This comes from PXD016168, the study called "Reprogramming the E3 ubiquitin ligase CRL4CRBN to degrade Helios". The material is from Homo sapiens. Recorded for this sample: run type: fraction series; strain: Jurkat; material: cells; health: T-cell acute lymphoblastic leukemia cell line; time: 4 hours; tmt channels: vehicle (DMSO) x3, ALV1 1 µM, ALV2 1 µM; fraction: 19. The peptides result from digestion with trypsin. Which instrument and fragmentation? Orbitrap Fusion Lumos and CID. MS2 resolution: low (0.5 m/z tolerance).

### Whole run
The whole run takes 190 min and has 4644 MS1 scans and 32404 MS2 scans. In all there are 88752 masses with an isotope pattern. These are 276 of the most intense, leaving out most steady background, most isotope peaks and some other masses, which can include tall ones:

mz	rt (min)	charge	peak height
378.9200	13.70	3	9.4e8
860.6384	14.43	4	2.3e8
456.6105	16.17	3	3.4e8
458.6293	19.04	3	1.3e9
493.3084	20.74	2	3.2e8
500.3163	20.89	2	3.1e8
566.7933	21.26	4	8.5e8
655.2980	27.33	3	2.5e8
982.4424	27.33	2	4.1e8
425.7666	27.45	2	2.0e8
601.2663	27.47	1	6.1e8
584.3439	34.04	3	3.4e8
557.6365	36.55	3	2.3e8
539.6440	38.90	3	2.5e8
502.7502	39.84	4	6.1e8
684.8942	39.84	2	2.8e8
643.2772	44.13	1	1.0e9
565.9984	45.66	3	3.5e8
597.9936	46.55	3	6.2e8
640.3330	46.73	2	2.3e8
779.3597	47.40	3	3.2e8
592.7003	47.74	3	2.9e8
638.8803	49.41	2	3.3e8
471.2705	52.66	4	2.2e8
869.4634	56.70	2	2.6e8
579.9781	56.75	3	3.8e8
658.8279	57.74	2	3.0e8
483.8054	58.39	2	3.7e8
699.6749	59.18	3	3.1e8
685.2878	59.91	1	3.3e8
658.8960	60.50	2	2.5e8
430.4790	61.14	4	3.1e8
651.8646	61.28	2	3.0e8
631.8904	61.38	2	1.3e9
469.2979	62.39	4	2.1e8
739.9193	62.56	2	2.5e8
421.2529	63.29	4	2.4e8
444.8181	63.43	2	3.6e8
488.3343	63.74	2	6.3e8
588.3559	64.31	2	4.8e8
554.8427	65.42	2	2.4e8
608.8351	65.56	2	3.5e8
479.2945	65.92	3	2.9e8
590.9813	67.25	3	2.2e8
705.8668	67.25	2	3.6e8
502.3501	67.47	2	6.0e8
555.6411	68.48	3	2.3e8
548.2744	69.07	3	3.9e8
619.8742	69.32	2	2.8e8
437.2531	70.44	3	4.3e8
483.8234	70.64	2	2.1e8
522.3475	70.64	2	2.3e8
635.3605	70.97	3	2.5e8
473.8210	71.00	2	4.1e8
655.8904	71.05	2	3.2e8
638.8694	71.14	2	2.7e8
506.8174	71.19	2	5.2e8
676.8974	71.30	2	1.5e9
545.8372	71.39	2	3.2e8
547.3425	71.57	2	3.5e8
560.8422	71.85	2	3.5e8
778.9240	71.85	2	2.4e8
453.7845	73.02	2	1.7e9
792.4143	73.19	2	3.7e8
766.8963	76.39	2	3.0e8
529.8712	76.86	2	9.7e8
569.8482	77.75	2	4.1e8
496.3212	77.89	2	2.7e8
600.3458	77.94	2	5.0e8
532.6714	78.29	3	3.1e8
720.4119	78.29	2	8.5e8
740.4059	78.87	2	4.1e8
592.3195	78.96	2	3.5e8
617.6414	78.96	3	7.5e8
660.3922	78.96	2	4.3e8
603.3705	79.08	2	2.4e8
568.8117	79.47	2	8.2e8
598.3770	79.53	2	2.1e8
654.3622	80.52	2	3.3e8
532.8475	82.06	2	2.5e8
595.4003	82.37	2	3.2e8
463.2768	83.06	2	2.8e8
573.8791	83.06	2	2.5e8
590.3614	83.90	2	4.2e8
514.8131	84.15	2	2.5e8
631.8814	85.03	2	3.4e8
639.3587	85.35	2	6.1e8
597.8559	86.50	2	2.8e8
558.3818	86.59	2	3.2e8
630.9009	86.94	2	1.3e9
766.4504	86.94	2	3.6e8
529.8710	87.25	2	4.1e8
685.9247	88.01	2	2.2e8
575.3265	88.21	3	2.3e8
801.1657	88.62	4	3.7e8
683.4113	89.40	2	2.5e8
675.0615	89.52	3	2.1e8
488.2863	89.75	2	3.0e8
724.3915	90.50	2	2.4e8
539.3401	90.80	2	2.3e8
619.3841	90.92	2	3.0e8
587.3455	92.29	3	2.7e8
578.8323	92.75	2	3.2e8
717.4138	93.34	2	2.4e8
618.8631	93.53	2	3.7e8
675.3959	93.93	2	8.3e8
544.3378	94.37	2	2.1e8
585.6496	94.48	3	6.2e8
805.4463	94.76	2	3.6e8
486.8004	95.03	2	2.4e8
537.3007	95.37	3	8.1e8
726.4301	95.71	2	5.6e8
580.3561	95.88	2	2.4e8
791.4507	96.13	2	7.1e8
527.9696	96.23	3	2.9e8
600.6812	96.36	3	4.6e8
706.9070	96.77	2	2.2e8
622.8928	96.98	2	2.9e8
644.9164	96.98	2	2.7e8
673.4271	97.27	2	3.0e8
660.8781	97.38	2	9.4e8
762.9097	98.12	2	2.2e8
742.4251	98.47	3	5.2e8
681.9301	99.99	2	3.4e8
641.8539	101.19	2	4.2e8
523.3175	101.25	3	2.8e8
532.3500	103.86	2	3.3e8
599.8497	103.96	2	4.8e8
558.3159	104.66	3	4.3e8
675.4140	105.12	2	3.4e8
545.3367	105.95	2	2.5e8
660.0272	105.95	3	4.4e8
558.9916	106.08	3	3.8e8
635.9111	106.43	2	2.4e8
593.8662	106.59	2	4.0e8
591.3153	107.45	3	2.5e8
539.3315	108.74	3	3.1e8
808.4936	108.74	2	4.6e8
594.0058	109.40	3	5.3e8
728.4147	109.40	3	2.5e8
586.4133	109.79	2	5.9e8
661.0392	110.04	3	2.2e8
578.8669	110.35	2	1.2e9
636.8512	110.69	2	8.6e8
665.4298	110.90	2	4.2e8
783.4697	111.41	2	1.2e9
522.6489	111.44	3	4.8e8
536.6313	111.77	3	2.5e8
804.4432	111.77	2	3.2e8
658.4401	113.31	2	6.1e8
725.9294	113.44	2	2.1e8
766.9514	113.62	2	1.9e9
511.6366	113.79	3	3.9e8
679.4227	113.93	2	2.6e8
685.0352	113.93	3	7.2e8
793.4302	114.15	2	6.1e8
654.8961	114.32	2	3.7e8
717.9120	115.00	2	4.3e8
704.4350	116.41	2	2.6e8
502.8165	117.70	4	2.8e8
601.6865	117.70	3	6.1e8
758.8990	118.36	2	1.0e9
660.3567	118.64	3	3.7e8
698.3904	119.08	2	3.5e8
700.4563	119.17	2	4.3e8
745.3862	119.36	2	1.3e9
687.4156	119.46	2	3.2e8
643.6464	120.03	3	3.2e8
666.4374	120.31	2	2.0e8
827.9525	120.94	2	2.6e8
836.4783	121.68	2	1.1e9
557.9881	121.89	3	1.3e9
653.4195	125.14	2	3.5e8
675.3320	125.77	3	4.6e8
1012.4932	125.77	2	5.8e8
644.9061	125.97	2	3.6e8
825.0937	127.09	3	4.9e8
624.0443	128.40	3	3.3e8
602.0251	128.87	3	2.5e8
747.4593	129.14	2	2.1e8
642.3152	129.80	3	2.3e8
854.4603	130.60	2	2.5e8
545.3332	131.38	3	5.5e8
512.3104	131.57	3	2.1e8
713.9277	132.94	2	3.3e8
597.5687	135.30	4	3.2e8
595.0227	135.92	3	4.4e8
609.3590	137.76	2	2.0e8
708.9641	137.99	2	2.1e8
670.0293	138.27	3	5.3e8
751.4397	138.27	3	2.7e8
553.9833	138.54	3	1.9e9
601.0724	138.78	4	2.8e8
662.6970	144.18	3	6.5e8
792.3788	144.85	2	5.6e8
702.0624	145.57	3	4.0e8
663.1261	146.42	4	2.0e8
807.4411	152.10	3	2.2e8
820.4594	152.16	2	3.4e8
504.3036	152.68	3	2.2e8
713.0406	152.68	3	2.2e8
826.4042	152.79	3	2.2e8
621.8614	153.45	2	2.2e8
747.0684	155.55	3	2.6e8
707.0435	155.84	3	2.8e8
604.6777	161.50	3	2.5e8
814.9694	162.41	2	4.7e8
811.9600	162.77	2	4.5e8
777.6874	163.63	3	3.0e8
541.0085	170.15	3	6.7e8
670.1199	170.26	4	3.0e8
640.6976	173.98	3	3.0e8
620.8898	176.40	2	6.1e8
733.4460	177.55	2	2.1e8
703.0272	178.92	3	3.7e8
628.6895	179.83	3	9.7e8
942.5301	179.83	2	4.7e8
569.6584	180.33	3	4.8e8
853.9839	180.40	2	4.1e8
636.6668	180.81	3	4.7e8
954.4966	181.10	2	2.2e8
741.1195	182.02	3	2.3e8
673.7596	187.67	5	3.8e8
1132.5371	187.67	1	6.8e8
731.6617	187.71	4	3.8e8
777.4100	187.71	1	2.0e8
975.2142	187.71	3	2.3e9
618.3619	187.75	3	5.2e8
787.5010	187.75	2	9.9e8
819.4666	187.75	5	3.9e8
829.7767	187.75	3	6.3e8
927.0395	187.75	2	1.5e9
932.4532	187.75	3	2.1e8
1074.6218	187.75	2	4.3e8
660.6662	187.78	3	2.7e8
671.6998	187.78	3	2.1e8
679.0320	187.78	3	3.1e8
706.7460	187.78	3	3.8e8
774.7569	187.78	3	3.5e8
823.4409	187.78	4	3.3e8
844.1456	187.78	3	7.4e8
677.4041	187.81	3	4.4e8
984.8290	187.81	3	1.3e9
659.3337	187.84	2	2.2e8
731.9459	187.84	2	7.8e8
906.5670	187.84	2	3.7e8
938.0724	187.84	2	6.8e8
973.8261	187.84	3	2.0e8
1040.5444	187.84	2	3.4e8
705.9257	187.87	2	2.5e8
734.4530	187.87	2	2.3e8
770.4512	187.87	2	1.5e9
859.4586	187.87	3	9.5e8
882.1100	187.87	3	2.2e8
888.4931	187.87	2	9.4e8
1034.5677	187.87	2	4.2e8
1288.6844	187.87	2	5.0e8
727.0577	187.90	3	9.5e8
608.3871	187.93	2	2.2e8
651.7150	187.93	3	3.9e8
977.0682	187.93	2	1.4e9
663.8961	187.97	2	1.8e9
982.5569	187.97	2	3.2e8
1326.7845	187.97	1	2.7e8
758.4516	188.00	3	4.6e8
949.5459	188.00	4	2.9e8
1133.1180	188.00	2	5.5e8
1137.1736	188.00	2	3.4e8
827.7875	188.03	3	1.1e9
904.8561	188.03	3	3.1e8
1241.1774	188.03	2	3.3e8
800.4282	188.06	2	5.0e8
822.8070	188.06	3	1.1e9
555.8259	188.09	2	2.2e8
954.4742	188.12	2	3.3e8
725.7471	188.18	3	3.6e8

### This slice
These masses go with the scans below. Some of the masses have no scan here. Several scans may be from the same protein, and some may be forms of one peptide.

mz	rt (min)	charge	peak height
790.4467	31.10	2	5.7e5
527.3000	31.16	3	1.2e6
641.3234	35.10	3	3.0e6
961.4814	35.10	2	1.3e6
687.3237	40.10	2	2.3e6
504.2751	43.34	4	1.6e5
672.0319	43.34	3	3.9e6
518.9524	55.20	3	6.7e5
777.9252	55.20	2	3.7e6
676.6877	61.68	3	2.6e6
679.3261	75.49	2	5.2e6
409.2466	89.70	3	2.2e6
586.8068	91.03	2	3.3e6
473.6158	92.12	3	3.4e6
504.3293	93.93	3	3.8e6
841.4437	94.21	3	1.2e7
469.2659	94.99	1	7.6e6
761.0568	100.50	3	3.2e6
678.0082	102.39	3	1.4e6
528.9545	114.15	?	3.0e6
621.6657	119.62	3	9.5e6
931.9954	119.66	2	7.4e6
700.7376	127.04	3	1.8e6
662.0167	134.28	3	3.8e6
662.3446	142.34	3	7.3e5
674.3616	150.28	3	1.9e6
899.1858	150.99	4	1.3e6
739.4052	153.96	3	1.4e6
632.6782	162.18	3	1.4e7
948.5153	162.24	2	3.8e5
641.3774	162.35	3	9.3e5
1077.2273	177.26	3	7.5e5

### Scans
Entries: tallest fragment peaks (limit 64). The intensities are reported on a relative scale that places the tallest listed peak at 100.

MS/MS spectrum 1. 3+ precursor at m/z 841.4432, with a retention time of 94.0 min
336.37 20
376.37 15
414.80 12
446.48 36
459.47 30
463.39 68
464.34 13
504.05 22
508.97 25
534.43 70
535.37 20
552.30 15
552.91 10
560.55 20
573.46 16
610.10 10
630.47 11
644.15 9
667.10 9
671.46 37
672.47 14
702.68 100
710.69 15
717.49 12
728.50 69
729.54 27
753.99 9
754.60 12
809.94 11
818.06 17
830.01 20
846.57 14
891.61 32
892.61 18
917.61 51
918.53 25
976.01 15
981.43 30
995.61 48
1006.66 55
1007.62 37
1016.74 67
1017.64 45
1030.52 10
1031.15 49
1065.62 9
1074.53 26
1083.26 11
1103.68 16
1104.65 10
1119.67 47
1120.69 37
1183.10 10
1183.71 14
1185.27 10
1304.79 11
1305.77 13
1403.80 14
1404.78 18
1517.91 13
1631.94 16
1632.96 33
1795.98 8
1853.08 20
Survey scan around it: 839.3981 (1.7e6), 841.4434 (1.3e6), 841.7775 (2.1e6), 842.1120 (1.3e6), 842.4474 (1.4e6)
What each peak is: y1 (376.37), y2 (463.39), y3 (534.43), y4 (671.46), y4++ (336.37), y5 (728.50), y6 (891.61), y6++ (446.48), y7 (1006.66), y7++ (504.05), y8 (1119.67), y8++ (560.55), y9++ (610.10), y10++ (667.10), y11++ (710.69), y12++ (753.99), b3 (573.46), b4 (630.47), b5 (717.49), b6 (846.57), b7++ (459.47), b8 (1016.74), b8++ (508.97), b9 (1103.68), b11 (1304.79), b12 (1403.80), b12++ (702.68), b14 (1631.94), b18++ (1030.52), y14-H2O++ (830.01), b11-H2O++ (644.15), b7 or b16-H2O++ (917.61), y2 isotope (464.34), y3 isotope (535.37), y4 isotope (672.47), y5 isotope (729.54), y6 isotope (892.61), y7 isotope (1007.62), b8 isotope (1017.64), b9 isotope (1104.65), y8 isotope (1120.69)
Proposed sequence: (tmt)-ETLGSEAVSSNVIDYGHASK(tmt)
Match confidence: very strong
Lower-ranked matches: -

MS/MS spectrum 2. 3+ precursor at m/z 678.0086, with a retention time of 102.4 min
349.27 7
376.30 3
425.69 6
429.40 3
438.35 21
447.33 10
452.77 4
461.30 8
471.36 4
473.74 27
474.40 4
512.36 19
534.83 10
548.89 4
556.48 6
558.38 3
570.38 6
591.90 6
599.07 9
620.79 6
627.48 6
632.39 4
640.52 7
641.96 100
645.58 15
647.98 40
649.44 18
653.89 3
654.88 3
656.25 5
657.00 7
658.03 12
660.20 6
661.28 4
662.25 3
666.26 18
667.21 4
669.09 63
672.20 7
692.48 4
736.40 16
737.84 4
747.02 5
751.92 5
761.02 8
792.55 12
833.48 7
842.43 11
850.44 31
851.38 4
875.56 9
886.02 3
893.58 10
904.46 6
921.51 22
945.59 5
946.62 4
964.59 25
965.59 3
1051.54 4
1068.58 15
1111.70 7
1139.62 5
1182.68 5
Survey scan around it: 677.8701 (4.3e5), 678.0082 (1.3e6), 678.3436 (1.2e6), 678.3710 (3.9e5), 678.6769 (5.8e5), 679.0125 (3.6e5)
What each peak is: y3 (349.27), y4 (512.36), y5 (649.44), y6 (736.40), y7 (850.44), y8 (921.51), y8++ (461.30), y9 (1068.58), y9++ (534.83), y10 (1139.62), y10++ (570.38), y11++ (620.79), y13++ (737.84), b2 (471.36), b3 (558.38), b4 (645.58), b5 (792.55), b6 (893.58), b6++ (447.33), b7 (964.59), b8 (1111.70), b8++ (556.48), b9 (1182.68), b9++ (591.90), b11++ (692.48), b12++ (761.02), b13++ (842.43), b14++ (886.02), y5-NH3 (632.39), y8-NH3 (904.46), y9-NH3 (1051.54), b4-H2O (627.48), b6-H2O (875.56), y7 isotope (851.38), b7 isotope (965.59)
Proposed sequence: (tmt)-LQSSFTAFANSHYSSR
Match confidence: very strong
Lower-ranked matches: -

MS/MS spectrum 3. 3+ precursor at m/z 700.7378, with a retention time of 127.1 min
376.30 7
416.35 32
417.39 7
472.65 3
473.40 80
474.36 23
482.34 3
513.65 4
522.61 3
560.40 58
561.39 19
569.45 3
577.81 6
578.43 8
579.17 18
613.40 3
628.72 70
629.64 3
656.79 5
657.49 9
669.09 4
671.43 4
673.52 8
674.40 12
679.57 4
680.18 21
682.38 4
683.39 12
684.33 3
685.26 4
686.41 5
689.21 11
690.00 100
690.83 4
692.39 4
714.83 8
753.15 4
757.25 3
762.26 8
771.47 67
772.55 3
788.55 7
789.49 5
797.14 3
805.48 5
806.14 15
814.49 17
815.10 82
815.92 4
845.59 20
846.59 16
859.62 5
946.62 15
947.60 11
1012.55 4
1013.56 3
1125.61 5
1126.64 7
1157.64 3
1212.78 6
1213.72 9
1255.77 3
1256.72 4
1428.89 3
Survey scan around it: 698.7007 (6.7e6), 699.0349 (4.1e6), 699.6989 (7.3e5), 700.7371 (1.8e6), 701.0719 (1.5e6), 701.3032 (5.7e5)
What each peak is: y1 (376.30), y2 (473.40), y3 (560.40), y4 (673.52), y5 (788.55), y6 (845.59), b2 (416.35), b5 (671.43), b7 (859.62), b8 (946.62), b10++ (579.17), b11 (1255.77), b11++ (628.72), b15++ (814.49), b15-H2O++ (805.48), b2 isotope (417.39), y2 isotope (474.36), y3 isotope (561.39), y5 isotope (789.49), b8 isotope (947.60)
Proposed sequence: (tmt)-SVPGTTSSPLVGDISPK(tmt)
Match confidence: very strong
Lower-ranked matches: -

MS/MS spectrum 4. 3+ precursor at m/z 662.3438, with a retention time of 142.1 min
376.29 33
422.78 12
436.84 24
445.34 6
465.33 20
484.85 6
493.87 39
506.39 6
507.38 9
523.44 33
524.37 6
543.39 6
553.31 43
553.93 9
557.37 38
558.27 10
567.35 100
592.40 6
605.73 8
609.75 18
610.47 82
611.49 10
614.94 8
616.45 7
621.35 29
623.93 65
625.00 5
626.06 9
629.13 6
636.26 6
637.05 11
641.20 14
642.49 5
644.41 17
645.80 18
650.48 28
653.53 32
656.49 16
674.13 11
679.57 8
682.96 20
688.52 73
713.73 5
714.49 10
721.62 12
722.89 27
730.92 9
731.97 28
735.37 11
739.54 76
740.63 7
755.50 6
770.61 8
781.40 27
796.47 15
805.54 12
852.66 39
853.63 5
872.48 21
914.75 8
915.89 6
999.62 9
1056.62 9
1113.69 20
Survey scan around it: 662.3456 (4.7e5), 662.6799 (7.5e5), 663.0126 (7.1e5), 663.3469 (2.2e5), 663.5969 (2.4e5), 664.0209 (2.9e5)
What each peak is: y1 (376.29), y2 (523.44), y3 (610.47), y4 (739.54), y5 (852.66), y6 (999.62), y7 (1056.62), y8 (1113.69), y8++ (557.37), y9++ (626.06), y11++ (682.96), b2 (506.39), b3 (621.35), b5 (735.37), b6 (872.48), b7++ (465.33), b8++ (493.87), b9++ (567.35), b10++ (623.93), b11++ (688.52), y3-H2O (592.40), y11-H2O++ (674.13), b8-H2O++ (484.85), b10-H2O++ (614.94), b11-H2O++ (679.57), b12-H2O++ (722.89), b6++ or y10+++ (436.84), prec-H2O+++ (656.49), y2 isotope (524.37), y3 isotope (611.49), y5 isotope (853.63)
Proposed sequence: (tmt)-FEN(deam)GGHGGFLESFK(tmt)
Match confidence: very strong
Lower-ranked matches: -

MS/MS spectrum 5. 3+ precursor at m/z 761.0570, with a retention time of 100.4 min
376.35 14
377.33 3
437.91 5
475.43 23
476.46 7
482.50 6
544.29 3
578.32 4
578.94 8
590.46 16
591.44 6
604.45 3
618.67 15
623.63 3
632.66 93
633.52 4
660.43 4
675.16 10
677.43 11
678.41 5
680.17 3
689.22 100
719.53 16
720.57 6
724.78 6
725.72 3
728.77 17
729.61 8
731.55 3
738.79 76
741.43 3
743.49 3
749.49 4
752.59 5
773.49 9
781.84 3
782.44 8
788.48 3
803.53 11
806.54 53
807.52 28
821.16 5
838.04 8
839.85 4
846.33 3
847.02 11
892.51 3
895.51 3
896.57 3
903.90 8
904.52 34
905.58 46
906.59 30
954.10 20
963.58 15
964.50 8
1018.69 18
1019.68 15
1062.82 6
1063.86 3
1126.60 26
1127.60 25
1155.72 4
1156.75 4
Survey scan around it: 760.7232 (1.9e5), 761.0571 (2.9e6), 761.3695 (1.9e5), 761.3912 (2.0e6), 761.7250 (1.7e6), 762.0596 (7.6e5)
What each peak is: y1 (376.35), y2 (475.43), y3 (590.46), y4 (719.53), y5 (806.54), y6 (905.58), y7 (1018.69), y8 (1155.72), y8++ (578.32), b4 (677.43), b7 (892.51), b8 (963.58), b8++ (482.50), b9 (1126.60), b10++ (632.66), b11++ (689.22), b12++ (738.79), b15++ (903.90), y5-H2O (788.48), y1 isotope (377.33), y2 isotope (476.46), y3 isotope (591.44), b4 isotope (678.41), y4 isotope (720.57), y5 isotope (807.52), y6 isotope (906.59), b8 isotope (964.50), y8 isotope (1156.75)
Proposed sequence: (tmt)-SNMDGSAAYHLVSEDVK(tmt)
Match confidence: very strong
Lower-ranked matches: -

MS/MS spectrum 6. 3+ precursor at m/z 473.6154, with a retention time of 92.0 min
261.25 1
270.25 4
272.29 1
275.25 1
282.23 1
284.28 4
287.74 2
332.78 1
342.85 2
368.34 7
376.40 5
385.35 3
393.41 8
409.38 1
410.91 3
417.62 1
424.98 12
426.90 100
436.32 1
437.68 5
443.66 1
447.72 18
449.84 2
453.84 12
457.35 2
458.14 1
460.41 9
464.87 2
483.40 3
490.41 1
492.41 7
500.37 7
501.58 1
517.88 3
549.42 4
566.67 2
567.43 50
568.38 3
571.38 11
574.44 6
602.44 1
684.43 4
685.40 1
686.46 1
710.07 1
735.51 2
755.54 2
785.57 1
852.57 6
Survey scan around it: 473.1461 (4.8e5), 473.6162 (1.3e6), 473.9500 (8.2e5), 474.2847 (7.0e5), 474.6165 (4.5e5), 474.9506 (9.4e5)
What each peak is: y3 (385.35), y4 (500.37), y5 (571.38), y6 (684.43), y8 (852.57), y8++ (426.90), b3 (567.43), b3++ (284.28), b5 (735.51), b6++ (424.98), b7++ (460.41), b9++ (574.44), b3-H2O (549.42), b3 isotope (568.38), y6 isotope (685.40)
Proposed sequence: (tmt)-HSIPALADLPR
Match confidence: very strong
Lower-ranked matches: -

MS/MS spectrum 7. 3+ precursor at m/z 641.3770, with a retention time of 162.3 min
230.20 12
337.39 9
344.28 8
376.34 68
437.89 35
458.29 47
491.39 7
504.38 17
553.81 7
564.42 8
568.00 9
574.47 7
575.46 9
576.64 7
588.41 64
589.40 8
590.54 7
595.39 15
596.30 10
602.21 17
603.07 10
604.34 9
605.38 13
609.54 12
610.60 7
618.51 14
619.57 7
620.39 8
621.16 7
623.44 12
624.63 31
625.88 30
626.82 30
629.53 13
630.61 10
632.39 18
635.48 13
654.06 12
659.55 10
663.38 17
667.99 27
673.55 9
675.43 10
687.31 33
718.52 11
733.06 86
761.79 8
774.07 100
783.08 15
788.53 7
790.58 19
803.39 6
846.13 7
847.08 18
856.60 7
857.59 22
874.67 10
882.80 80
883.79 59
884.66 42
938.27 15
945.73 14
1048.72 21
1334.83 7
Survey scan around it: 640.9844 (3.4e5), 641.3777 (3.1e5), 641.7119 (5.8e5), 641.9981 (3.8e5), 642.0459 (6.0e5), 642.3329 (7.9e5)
What each peak is: y1 (376.34), y2 (491.39), y3 (588.41), y4 (687.31), y4++ (344.28), y5 (788.53), y7 (1048.72), y9++ (659.55), y10++ (733.06), y11++ (790.58), b2 (458.29), b3 (605.38), b4 (718.52), b5 (874.67), b5++ (437.89), b7++ (568.00), b8++ (618.51), b9 (1334.83), b9++ (667.99), b11++ (774.07), b5-H2O (856.60), b5-NH3 (857.59), b8-H2O++ (609.54), prec-H2O+++ (635.48), y3 isotope (589.40)
Proposed sequence: (tmt)-LDFLRPYTVPN(deam)K(tmt)
Match confidence: very strong
Lower-ranked matches: -

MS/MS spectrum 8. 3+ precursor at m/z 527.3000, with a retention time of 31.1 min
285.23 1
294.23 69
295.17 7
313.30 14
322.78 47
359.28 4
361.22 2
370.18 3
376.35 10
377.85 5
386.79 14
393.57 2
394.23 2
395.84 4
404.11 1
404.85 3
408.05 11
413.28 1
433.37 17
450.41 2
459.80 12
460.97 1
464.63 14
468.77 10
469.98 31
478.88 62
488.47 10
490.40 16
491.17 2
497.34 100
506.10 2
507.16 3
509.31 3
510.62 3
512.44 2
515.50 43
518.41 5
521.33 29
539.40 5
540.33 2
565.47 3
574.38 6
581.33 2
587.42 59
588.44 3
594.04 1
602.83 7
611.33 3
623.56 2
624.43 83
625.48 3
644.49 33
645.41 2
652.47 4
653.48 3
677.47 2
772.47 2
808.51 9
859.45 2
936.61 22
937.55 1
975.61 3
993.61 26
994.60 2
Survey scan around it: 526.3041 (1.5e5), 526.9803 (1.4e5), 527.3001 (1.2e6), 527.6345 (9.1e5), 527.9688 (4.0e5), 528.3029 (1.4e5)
What each peak is: y1 (376.35), y2 (433.37), y3 (490.40), y4 (587.42), y4++ (294.23), y5 (644.49), y5++ (322.78), y6 (772.47), y6++ (386.79), y8++ (478.88), y11++ (611.33), b4 (624.43), b6 (808.51), b6++ (404.85), b7 (936.61), b7++ (468.77), b8 (993.61), b8++ (497.34), b10++ (574.38), y8-H2O++ (469.98), b6-H2O++ (395.84), b7-H2O++ (459.80), b8-H2O (975.61), b8-H2O++ (488.47), b10-H2O++ (565.47), prec-H2O+++ (521.33), y4 isotope (588.44), b4 isotope (625.48), y5 isotope (645.41), b7 isotope (937.55), b8 isotope (994.60)
Proposed sequence: (tmt)-EPPAPSQGPGGK(tmt)
Match confidence: very strong
Lower-ranked matches: -

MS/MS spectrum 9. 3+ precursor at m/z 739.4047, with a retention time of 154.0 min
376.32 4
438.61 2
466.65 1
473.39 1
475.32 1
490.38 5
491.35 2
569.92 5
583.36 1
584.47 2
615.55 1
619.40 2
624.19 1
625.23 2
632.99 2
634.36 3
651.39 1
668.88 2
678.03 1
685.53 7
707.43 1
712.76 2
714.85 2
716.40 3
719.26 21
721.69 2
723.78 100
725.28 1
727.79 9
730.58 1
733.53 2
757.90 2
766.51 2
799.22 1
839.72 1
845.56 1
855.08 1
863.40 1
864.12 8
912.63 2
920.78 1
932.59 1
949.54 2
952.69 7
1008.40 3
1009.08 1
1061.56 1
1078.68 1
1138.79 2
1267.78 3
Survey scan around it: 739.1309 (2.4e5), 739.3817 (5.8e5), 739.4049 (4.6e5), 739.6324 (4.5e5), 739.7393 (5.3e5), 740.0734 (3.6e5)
What each peak is: y1 (376.32), y3 (619.40), y6 (949.54), b3 (584.47), b4 (685.53), b7 (952.69), b8 (1138.79), b8++ (569.92), b9 (1267.78), b9++ (634.36), y4-NH3 (716.40)
Proposed sequence: (tmt)-IIQTPGLWESENQN(deam)K(tmt)
Match confidence: weak
Lower-ranked matches: (tmt)-IIQTPGLWESENQ(deam)NK(tmt) [weak]

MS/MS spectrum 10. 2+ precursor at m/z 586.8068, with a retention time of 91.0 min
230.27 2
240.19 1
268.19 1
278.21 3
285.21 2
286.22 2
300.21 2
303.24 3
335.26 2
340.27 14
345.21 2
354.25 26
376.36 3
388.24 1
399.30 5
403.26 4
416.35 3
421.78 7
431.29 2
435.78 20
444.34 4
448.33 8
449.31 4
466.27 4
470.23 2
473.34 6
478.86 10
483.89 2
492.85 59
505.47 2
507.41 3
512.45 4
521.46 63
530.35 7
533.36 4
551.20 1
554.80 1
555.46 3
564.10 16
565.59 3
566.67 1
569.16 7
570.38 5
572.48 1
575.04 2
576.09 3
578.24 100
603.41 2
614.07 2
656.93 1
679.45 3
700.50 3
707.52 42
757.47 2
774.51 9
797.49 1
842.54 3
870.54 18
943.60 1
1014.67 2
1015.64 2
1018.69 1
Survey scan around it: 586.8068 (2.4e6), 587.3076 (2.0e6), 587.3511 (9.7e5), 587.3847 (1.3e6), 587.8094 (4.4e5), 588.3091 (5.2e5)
What each peak is: y3 (303.24), y4 (466.27), y5 (603.41), y6 (700.50), y7 (757.47), b1 (416.35), b2 (473.34), b3 (570.38), b4 (707.52), b4++ (354.25), b5 (870.54), b5++ (435.78), b6++ (492.85), b7++ (521.46), y3-H2O (285.21), y4-H2O (448.33), a4 (679.45), a5 (842.54), prec-H2O++ (578.24)
Proposed sequence: (tmt)-WGPHYNGL
Match confidence: very strong
Lower-ranked matches: -

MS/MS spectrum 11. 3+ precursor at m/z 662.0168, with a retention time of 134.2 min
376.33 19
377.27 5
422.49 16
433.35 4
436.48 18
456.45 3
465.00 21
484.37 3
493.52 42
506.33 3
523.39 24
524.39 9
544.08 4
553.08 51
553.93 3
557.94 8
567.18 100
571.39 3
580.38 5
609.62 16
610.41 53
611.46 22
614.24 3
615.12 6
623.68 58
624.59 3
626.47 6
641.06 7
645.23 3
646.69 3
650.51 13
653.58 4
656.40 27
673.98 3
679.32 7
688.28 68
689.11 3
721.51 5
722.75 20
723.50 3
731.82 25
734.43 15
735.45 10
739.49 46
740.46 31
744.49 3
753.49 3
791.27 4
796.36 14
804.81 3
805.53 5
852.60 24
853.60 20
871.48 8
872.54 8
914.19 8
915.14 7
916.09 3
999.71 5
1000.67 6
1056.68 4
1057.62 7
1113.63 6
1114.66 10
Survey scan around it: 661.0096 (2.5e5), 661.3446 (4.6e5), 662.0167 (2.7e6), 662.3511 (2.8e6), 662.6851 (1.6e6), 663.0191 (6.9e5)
Relative to scan 4, the neutral mass is about 0.98 Da lighter. The peaks in common include that scan's y1, y2, y3, y4, y5, y6, y7 and y8.
What each peak is: y1 (376.33), y2 (523.39), y3 (610.41), y4 (739.49), y5 (852.60), y6 (999.71), y7 (1056.68), y8 (1113.63), b5 (734.43), b6 (871.48), b6++ (436.48), b7++ (465.00), b8++ (493.52), b9++ (567.18), b10++ (623.68), b11++ (688.28), y4-H2O (721.51), b9-H2O (1114.66), prec-H2O+++ (656.40), y2 isotope (524.39), y3 isotope (611.46), b5 isotope (735.45)
Proposed sequence: (tmt)-FENGGHGGFLESFK(tmt)
Match confidence: very strong
Lower-ranked matches: -

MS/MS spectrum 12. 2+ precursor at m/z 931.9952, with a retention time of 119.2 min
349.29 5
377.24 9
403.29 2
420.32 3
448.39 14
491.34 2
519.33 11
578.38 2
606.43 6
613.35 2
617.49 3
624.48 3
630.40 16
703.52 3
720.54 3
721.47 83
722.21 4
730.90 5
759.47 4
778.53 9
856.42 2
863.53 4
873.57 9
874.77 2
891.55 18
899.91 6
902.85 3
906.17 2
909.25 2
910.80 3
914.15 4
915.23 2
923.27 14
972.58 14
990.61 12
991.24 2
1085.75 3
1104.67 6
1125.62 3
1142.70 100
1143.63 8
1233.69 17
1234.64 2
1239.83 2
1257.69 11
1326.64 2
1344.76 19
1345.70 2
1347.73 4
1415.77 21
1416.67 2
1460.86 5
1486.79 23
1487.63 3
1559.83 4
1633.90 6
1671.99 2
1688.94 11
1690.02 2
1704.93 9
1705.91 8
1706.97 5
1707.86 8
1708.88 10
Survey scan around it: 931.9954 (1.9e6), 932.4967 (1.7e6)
What each peak is: y3 (403.29), y5 (630.40), y6 (759.47), y8 (972.58), y9 (1085.75), y10 (1142.70), y11 (1257.69), y12 (1344.76), y13 (1415.77), y14 (1486.79), b1 (377.24), b2 (448.39), b3 (519.33), b4 (606.43), b5 (721.47), b6 (778.53), b7 (891.55), b8 (990.61), b9 (1104.67), b10 (1233.69), b11 (1347.73), b12 (1460.86), b13 (1559.83), b14 (1688.94), y5-NH3 (613.35), y7-NH3 (856.42), y10-NH3 (1125.62), y11-H2O (1239.83), y12-H2O (1326.64), b5-H2O (703.52), b14-NH3 (1671.99), a1 (349.29), a2 (420.32), a3 (491.34), a4 (578.38), a7 (863.53), y7 or b7-H2O (873.57), prec-H2O++ (923.27), y10 isotope (1143.63), b10 isotope (1234.64), y12 isotope (1345.70), y13 isotope (1416.67), y14 isotope (1487.63), b14 isotope (1690.02)
Proposed sequence: (tmt)-FAASDGIVNENLVER
Match confidence: very strong
Lower-ranked matches: -

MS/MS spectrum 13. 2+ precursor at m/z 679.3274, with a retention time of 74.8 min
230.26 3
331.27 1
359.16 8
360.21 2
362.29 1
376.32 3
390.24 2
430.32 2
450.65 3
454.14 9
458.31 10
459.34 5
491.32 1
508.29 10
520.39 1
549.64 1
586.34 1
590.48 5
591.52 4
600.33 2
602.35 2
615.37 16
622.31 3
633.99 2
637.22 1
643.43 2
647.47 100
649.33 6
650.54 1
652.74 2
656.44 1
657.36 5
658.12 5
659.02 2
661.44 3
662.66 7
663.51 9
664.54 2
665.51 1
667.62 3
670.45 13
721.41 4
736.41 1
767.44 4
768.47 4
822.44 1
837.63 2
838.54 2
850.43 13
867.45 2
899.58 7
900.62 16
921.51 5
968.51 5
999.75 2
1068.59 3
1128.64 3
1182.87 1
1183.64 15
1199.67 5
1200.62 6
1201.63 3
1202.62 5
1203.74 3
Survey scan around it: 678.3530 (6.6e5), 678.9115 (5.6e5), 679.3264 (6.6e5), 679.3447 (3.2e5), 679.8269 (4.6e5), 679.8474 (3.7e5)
What each peak is: y4 (508.29), y7 (867.45), y8 (968.51), b3 (622.31), b4 (721.41), b5 (850.43), b6 (921.51), b7 (1068.59), b8 (1183.64), a1 (362.29), prec-H2O++ (670.45)
Proposed sequence: (tmt)-C(cam)TMVEAFDR
Match confidence: very strong
Lower-ranked matches: -

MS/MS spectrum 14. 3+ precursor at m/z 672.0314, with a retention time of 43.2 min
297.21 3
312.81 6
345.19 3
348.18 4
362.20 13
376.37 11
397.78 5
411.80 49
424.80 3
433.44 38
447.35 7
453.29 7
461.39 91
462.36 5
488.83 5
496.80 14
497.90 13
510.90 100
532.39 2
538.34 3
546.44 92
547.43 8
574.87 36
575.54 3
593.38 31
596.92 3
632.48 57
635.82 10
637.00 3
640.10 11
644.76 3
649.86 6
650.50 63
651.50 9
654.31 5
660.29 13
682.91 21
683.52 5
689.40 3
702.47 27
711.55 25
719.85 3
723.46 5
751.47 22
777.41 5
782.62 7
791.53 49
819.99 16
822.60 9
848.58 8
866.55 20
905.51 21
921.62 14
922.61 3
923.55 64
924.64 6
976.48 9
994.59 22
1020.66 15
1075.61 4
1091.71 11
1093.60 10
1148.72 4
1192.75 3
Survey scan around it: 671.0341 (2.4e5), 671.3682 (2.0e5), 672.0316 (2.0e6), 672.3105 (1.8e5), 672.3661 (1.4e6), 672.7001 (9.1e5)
What each peak is: y1 (376.37), y2 (433.44), y3 (593.38), y4 (650.50), y5 (751.47), y6 (866.55), y7 (923.55), y8 (994.59), y9 (1093.60), y10 (1192.75), y10++ (596.92), b3++ (312.81), b4 (723.46), b4++ (362.20), b5 (822.60), b5++ (411.80), b6 (921.62), b6++ (461.39), b7 (1020.66), b7++ (510.90), b8 (1091.71), b8++ (546.44), b9 (1148.72), b9++ (574.87), b11++ (682.91), b12++ (711.55), b13++ (791.53), y6-H2O (848.58), y7-H2O (905.51), y7-H2O++ (453.29), y8-H2O++ (488.83), y9-H2O (1075.61), b12-H2O++ (702.47), b13-H2O++ (782.62), b10++ or y4-H2O (632.48), y4 isotope (651.50), b6 isotope (922.61), y7 isotope (924.64)
Proposed sequence: (tmt)-EHQVVVVAGDTGC(cam)GK(tmt)
Match confidence: very strong
Lower-ranked matches: -

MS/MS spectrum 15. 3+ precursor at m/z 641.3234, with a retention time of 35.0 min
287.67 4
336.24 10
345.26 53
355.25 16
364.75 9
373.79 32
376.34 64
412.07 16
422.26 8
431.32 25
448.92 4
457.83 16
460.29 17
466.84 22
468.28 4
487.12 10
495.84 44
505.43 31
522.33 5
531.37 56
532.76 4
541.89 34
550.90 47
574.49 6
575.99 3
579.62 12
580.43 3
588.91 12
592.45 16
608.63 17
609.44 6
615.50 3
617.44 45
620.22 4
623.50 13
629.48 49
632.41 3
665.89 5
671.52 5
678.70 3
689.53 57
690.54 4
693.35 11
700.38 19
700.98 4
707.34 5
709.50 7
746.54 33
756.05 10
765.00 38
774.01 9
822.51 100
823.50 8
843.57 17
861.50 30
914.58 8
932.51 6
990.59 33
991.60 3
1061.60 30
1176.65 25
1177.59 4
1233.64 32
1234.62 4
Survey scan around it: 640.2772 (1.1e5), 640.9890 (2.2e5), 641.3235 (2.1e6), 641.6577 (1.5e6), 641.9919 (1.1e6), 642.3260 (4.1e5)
What each peak is: y1 (376.34), y2 (505.43), y3 (592.45), y4 (689.53), y4++ (345.26), y5 (746.54), y5++ (373.79), y6 (861.50), y6++ (431.32), y7 (932.51), y7++ (466.84), y9++ (550.90), y10++ (615.50), b4 (693.35), b5 (822.51), b6++ (460.29), b7 (990.59), b7++ (495.84), b8 (1061.60), b8++ (531.37), b9 (1176.65), b9++ (588.91), b10 (1233.64), b10++ (617.44), b11++ (665.89), b12++ (709.50), y3-H2O (574.49), y4-H2O (671.52), y6-H2O (843.57), y7-H2O (914.58), y7-H2O++ (457.83), b7-H2O++ (487.12), b8-H2O++ (522.33), b10-H2O++ (608.63), b12-H2O++ (700.38), b13-H2O++ (765.00), y4 isotope (690.54), b5 isotope (823.50), b7 isotope (991.60), b9 isotope (1177.59), b10 isotope (1234.62)
Proposed sequence: (tmt)-EGYNEPAADGPSEK(tmt)
Match confidence: very strong
Lower-ranked matches: -

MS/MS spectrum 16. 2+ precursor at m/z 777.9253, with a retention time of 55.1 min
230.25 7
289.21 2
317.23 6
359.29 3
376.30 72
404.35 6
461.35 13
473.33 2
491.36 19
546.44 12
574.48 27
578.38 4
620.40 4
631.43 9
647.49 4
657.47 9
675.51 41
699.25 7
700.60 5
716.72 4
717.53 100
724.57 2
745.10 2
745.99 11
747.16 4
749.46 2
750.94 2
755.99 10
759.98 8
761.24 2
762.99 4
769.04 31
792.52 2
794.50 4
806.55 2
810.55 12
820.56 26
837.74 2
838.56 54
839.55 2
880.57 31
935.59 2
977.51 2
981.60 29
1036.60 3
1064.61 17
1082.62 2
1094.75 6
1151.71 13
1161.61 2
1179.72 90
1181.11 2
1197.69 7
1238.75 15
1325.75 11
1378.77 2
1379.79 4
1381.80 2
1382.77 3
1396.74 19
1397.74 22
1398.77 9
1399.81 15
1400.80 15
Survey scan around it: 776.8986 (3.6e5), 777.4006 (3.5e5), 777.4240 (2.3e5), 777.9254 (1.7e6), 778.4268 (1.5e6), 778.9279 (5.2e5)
What each peak is: y2 (491.36), y3 (620.40), y4 (717.53), y5 (880.57), y6 (981.60), y7 (1094.75), y8 (1151.71), y9 (1238.75), b1 (317.23), b2 (404.35), b3 (461.35), b4 (574.48), b5 (675.51), b6 (838.56), b7 (935.59), b8 (1064.61), b9 (1179.72), y1-NH3 (359.29), y4-NH3 (700.60), b5-H2O (657.47), b6-H2O (820.56), b9-H2O (1161.61), a4 (546.44), a5 (647.49), a6 (810.55), a8 (1036.60), a2 or y1 (376.30), prec-H2O++ (769.04), b6 isotope (839.55)
Proposed sequence: (tmt)-SSGLTYPEDK(tmt)
Match confidence: very strong
Lower-ranked matches: -

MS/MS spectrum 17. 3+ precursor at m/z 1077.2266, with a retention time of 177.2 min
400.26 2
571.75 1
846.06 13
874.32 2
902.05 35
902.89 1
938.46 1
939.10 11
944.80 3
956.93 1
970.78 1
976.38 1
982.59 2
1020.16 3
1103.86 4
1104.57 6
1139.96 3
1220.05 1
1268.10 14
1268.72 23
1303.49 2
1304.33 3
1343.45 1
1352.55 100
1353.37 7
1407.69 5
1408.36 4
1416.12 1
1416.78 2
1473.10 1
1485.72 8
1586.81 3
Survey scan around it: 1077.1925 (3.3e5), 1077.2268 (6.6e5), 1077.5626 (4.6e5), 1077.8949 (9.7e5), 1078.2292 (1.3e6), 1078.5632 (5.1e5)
What each peak is: y15++ (874.32), y20++ (1103.86), y23++ (1268.10), b3 (400.26), b10-NH3 (1104.57)
Proposed sequence: (ac)-MLLQPAPC(cam)APSAGFPRPLAAPGAMHGSQK(tmt)
Match confidence: moderate
Lower-ranked matches: -

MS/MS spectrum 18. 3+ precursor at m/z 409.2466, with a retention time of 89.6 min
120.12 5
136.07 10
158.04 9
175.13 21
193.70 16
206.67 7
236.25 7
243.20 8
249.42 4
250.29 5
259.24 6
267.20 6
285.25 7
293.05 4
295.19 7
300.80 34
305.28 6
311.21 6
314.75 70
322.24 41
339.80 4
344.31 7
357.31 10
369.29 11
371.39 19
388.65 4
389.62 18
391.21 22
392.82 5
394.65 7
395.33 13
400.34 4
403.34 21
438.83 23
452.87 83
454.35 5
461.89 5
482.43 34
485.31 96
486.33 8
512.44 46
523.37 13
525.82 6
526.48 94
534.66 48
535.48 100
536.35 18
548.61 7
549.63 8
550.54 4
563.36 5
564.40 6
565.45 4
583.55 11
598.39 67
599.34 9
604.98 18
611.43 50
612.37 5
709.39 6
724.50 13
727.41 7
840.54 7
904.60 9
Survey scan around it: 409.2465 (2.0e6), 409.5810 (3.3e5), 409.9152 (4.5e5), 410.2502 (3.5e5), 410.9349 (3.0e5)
What each peak is: y1 (175.13), y2 (322.24), y3 (485.31), y3++ (243.20), y4 (598.39), y5 (727.41), y6 (840.54), b1++ (193.70), b2++ (250.29), b3++ (314.75), b4++ (371.39), b5 (904.60), b5++ (452.87), b6++ (526.48), y1-NH3 (158.04), y2-NH3 (305.28), b2-NH3 (482.43), b3-NH3 (611.43), b4-NH3 (724.50), prec-H2O+++ (403.34), imm F (120.12), imm Y (136.07), y3 isotope (486.33), y4 isotope (599.34), b3-NH3 isotope (612.37)
Proposed sequence: (tmt)-RLELYFR
Match confidence: very strong
Lower-ranked matches: -

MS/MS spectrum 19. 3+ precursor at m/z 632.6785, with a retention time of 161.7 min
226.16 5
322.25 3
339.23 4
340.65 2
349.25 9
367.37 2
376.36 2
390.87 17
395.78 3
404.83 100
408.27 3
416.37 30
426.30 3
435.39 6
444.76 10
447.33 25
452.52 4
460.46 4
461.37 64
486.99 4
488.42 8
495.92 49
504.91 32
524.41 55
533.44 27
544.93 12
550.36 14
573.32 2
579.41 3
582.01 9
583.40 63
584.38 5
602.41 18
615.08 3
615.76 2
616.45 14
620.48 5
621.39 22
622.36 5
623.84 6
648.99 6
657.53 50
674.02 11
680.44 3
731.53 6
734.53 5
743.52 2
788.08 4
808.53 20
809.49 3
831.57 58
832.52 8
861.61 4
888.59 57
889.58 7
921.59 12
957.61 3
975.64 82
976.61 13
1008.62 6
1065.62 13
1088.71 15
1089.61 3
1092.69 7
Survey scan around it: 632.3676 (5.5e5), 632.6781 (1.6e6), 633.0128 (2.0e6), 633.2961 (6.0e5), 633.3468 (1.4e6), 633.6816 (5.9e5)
What each peak is: y2 (322.25), y3 (435.39), y4 (550.36), y5 (621.39), y6 (734.53), y7 (831.57), y7++ (416.37), y8 (888.59), y8++ (444.76), y9 (975.64), y9++ (488.42), y10 (1088.71), y10++ (544.93), y12++ (657.53), b1 (367.37), b3 (583.40), b4 (680.44), b5 (808.53), b5++ (404.83), b6 (921.59), b6++ (461.37), b7 (1008.62), b7++ (504.91), b8 (1065.62), b9++ (582.01), b11++ (674.02), b12++ (731.53), b13++ (788.08), b14++ (861.61), y9-H2O (957.61), b7-H2O++ (495.92), b8-H2O++ (524.41), a1 (339.23), b8++ or y4-NH3 (533.44), b3 isotope (584.38), y5 isotope (622.36), b5 isotope (809.49), y7 isotope (832.52), y8 isotope (889.58), y9 isotope (976.61), y10 isotope (1089.61)
Proposed sequence: (tmt)-HTDPQISGPLADLFR
Match confidence: very strong
Lower-ranked matches: -

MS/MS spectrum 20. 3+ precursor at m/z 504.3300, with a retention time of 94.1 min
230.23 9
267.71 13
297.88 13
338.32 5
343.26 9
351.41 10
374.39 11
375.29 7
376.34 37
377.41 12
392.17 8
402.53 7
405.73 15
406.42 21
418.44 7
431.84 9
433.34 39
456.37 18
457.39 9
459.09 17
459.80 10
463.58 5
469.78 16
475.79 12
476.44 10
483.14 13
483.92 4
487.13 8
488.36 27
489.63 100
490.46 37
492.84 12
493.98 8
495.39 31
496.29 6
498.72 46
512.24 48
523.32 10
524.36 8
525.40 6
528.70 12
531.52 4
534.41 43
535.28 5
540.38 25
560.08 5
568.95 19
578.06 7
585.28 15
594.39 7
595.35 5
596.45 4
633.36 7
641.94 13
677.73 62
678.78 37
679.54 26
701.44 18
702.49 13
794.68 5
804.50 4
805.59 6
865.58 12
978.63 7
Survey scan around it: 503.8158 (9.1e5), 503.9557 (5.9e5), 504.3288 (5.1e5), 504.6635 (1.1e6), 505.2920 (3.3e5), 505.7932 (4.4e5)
What each peak is: y1 (376.34), y2 (489.63), y4 (701.44), y4++ (351.41), y7++ (528.70), y8++ (585.28), b1 (343.26), b2 (456.37), b5++ (405.73), b7++ (512.24), prec-H2O+++ (498.72), y1 isotope (377.41), y2 isotope (490.46)
Proposed sequence: (tmt)-LLPTRPDLK(tmt)
Match confidence: strong
Lower-ranked matches: -

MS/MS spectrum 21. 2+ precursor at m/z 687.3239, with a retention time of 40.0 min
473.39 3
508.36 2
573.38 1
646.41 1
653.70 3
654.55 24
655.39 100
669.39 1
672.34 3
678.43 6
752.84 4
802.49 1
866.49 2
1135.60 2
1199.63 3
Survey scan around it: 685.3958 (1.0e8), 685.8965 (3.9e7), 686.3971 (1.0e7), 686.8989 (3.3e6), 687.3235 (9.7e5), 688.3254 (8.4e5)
What each peak is: y4 (508.36), b8 (1199.63), b2-H2O (473.39), prec-H2O++ (678.43)
Proposed sequence: (tmt)-C(cam)TM(ox)VEAFDR
Match confidence: strong
Lower-ranked matches: -

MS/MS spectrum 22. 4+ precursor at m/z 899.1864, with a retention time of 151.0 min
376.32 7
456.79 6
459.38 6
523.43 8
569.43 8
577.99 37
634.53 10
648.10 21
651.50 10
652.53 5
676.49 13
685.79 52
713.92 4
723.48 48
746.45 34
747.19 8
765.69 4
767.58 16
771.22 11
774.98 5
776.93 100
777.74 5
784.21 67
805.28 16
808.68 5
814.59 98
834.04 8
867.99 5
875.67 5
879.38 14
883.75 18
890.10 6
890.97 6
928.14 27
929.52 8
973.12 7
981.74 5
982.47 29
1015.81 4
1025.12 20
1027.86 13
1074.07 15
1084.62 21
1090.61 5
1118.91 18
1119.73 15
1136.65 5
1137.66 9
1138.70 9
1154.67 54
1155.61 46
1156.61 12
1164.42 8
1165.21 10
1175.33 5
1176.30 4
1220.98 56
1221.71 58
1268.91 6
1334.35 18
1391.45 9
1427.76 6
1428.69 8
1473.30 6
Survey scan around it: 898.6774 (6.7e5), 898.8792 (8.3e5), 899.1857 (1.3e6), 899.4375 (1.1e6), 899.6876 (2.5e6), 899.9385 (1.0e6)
What each peak is: y1 (376.32), y3 (651.50), y4 (814.59), y5 (928.14), y7 (1154.67), y7++ (577.99), y8++ (634.53), y9 (1427.76), b6++ (456.79), b12++ (834.04), b15++ (1027.86), b17++ (1164.42), b18++ (1220.98), b19++ (1268.91), y3 isotope (652.53), y7 isotope (1155.61)
Proposed sequence: (tmt)-NARPEDLMNMQHC(cam)NLLC(cam)LPENYQM(ox)K(tmt)
Match confidence: very strong
Lower-ranked matches: -

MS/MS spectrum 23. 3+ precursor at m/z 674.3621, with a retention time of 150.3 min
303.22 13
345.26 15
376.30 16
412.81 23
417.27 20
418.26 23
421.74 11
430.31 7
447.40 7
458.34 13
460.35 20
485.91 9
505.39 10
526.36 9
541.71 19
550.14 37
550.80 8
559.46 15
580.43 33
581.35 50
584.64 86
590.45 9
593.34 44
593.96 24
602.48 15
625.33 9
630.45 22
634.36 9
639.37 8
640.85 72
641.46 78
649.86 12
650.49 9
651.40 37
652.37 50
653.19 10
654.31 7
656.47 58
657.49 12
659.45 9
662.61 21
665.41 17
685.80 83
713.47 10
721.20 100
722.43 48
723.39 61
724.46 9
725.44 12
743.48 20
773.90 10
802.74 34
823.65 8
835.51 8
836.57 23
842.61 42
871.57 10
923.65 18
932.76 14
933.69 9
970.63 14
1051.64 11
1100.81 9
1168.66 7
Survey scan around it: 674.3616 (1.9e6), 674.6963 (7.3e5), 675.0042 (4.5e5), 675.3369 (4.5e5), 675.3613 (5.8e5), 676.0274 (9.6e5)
What each peak is: y2 (303.22), y3 (418.26), y4 (581.35), y5 (652.37), y6 (723.39), y7 (836.57), y8 (923.65), y9 (1051.64), y9++ (526.36), y10++ (590.45), b2 (460.35), b4 (656.47), b5 (743.48), b6 (842.61), b7 (970.63), b8++ (550.14), b9++ (593.34), b10++ (649.86), b11++ (685.80), b12++ (721.20), b13++ (802.74), y5-H2O (634.36), b5-H2O (725.44), b9-NH3 (1168.66), b9-H2O++ (584.64), b10-H2O++ (640.85), y5 isotope (653.19), b4 isotope (657.49), y6 isotope (724.46)
Proposed sequence: (tmt)-MVPVSVQQSLAAYN(deam)QR
Match confidence: weak
Lower-ranked matches: (tmt)-MVPVSVQQ(deam)SLAAYNQR [very weak]; (tmt)-MVPVSVQQSLAAYNQ(deam)R [very weak]

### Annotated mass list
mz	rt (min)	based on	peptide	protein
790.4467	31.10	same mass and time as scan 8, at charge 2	(tmt)-EPPAPSQGPGGK(tmt)	GLE1
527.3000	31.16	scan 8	(tmt)-EPPAPSQGPGGK(tmt)	GLE1
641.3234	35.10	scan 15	(tmt)-EGYNEPAADGPSEK(tmt)	UBR3
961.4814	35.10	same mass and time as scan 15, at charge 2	(tmt)-EGYNEPAADGPSEK(tmt)	UBR3
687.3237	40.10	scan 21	(tmt)-C(cam)TM(ox)VEAFDR	GTF3C1
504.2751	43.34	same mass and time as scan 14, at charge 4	(tmt)-EHQVVVVAGDTGC(cam)GK(tmt)	DHX34
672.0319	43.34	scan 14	(tmt)-EHQVVVVAGDTGC(cam)GK(tmt)	DHX34
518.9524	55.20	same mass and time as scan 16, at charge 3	(tmt)-SSGLTYPEDK(tmt)	UBR3
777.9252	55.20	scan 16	(tmt)-SSGLTYPEDK(tmt)	UBR3
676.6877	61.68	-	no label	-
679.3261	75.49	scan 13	(tmt)-C(cam)TMVEAFDR	GTF3C1
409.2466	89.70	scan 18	(tmt)-RLELYFR	GTF3C5
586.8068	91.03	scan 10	(tmt)-WGPHYNGL	UBR3
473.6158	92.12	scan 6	(tmt)-HSIPALADLPR	DHX34
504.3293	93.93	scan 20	(tmt)-LLPTRPDLK(tmt)	DHX34
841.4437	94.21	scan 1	(tmt)-ETLGSEAVSSNVIDYGHASK(tmt)	ZNF638
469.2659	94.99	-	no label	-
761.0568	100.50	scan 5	(tmt)-SNMDGSAAYHLVSEDVK(tmt)	SORL1
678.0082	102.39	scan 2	(tmt)-LQSSFTAFANSHYSSR	SORL1
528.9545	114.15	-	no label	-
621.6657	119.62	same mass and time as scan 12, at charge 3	(tmt)-FAASDGIVNENLVER	RRM2 (or a close relative)
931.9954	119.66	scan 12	(tmt)-FAASDGIVNENLVER	RRM2 (or a close relative)
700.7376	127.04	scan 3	(tmt)-SVPGTTSSPLVGDISPK(tmt)	SCML2
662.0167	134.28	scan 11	(tmt)-FENGGHGGFLESFK(tmt)	RAP1GAP2
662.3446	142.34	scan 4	(tmt)-FEN(deam)GGHGGFLESFK(tmt)	RAP1GAP2
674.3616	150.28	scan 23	(tmt)-MVPVSVQQSLAAYN(deam)QR (site uncertain)	PDCD6IP
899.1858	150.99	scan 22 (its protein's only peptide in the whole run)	(tmt)-NARPEDLMNMQHC(cam)NLLC(cam)LPENYQM(ox)K(tmt)	NAA10 (rests on one peptide)
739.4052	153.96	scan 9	(tmt)-IIQTPGLWESENQN(deam)K(tmt) (site uncertain)	RAB18
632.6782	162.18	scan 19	(tmt)-HTDPQISGPLADLFR	SCML2
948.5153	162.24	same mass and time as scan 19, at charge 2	(tmt)-HTDPQISGPLADLFR	SCML2
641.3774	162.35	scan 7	(tmt)-LDFLRPYTVPN(deam)K(tmt)	PSMB7
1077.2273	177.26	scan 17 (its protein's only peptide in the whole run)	(ac)-MLLQPAPC(cam)APSAGFPRPLAAPGAMHGSQK(tmt) (uncertain)	RBM38, if the peptide is right (rests on one peptide)

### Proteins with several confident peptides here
- Scans 2 and 5: 2 peptides of Sortilin-related receptor (SORL1, Q92673). These scans cover residues 905-921 and 2165-2180 of its 2214 residues.
- Scans 3 and 19: 2 peptides of Sex comb on midleg-like protein 2 (SCML2, Q9UQR0). These scans cover residues 576-592 and 642-656 of its 700 residues.
- Scans 6, 14 and 20: 3 peptides of Probable ATP-dependent RNA helicase DHX34 (DHX34, Q14147). These scans cover residues 88-98, 177-191 and 298-306 of its 1143 residues.
- Scans 10, 15 and 16: 3 peptides of E3 ubiquitin-protein ligase UBR3 (UBR3, Q6ZT12). These scans cover residues 223-236, 302-311 and 1881-1888 of its 1888 residues.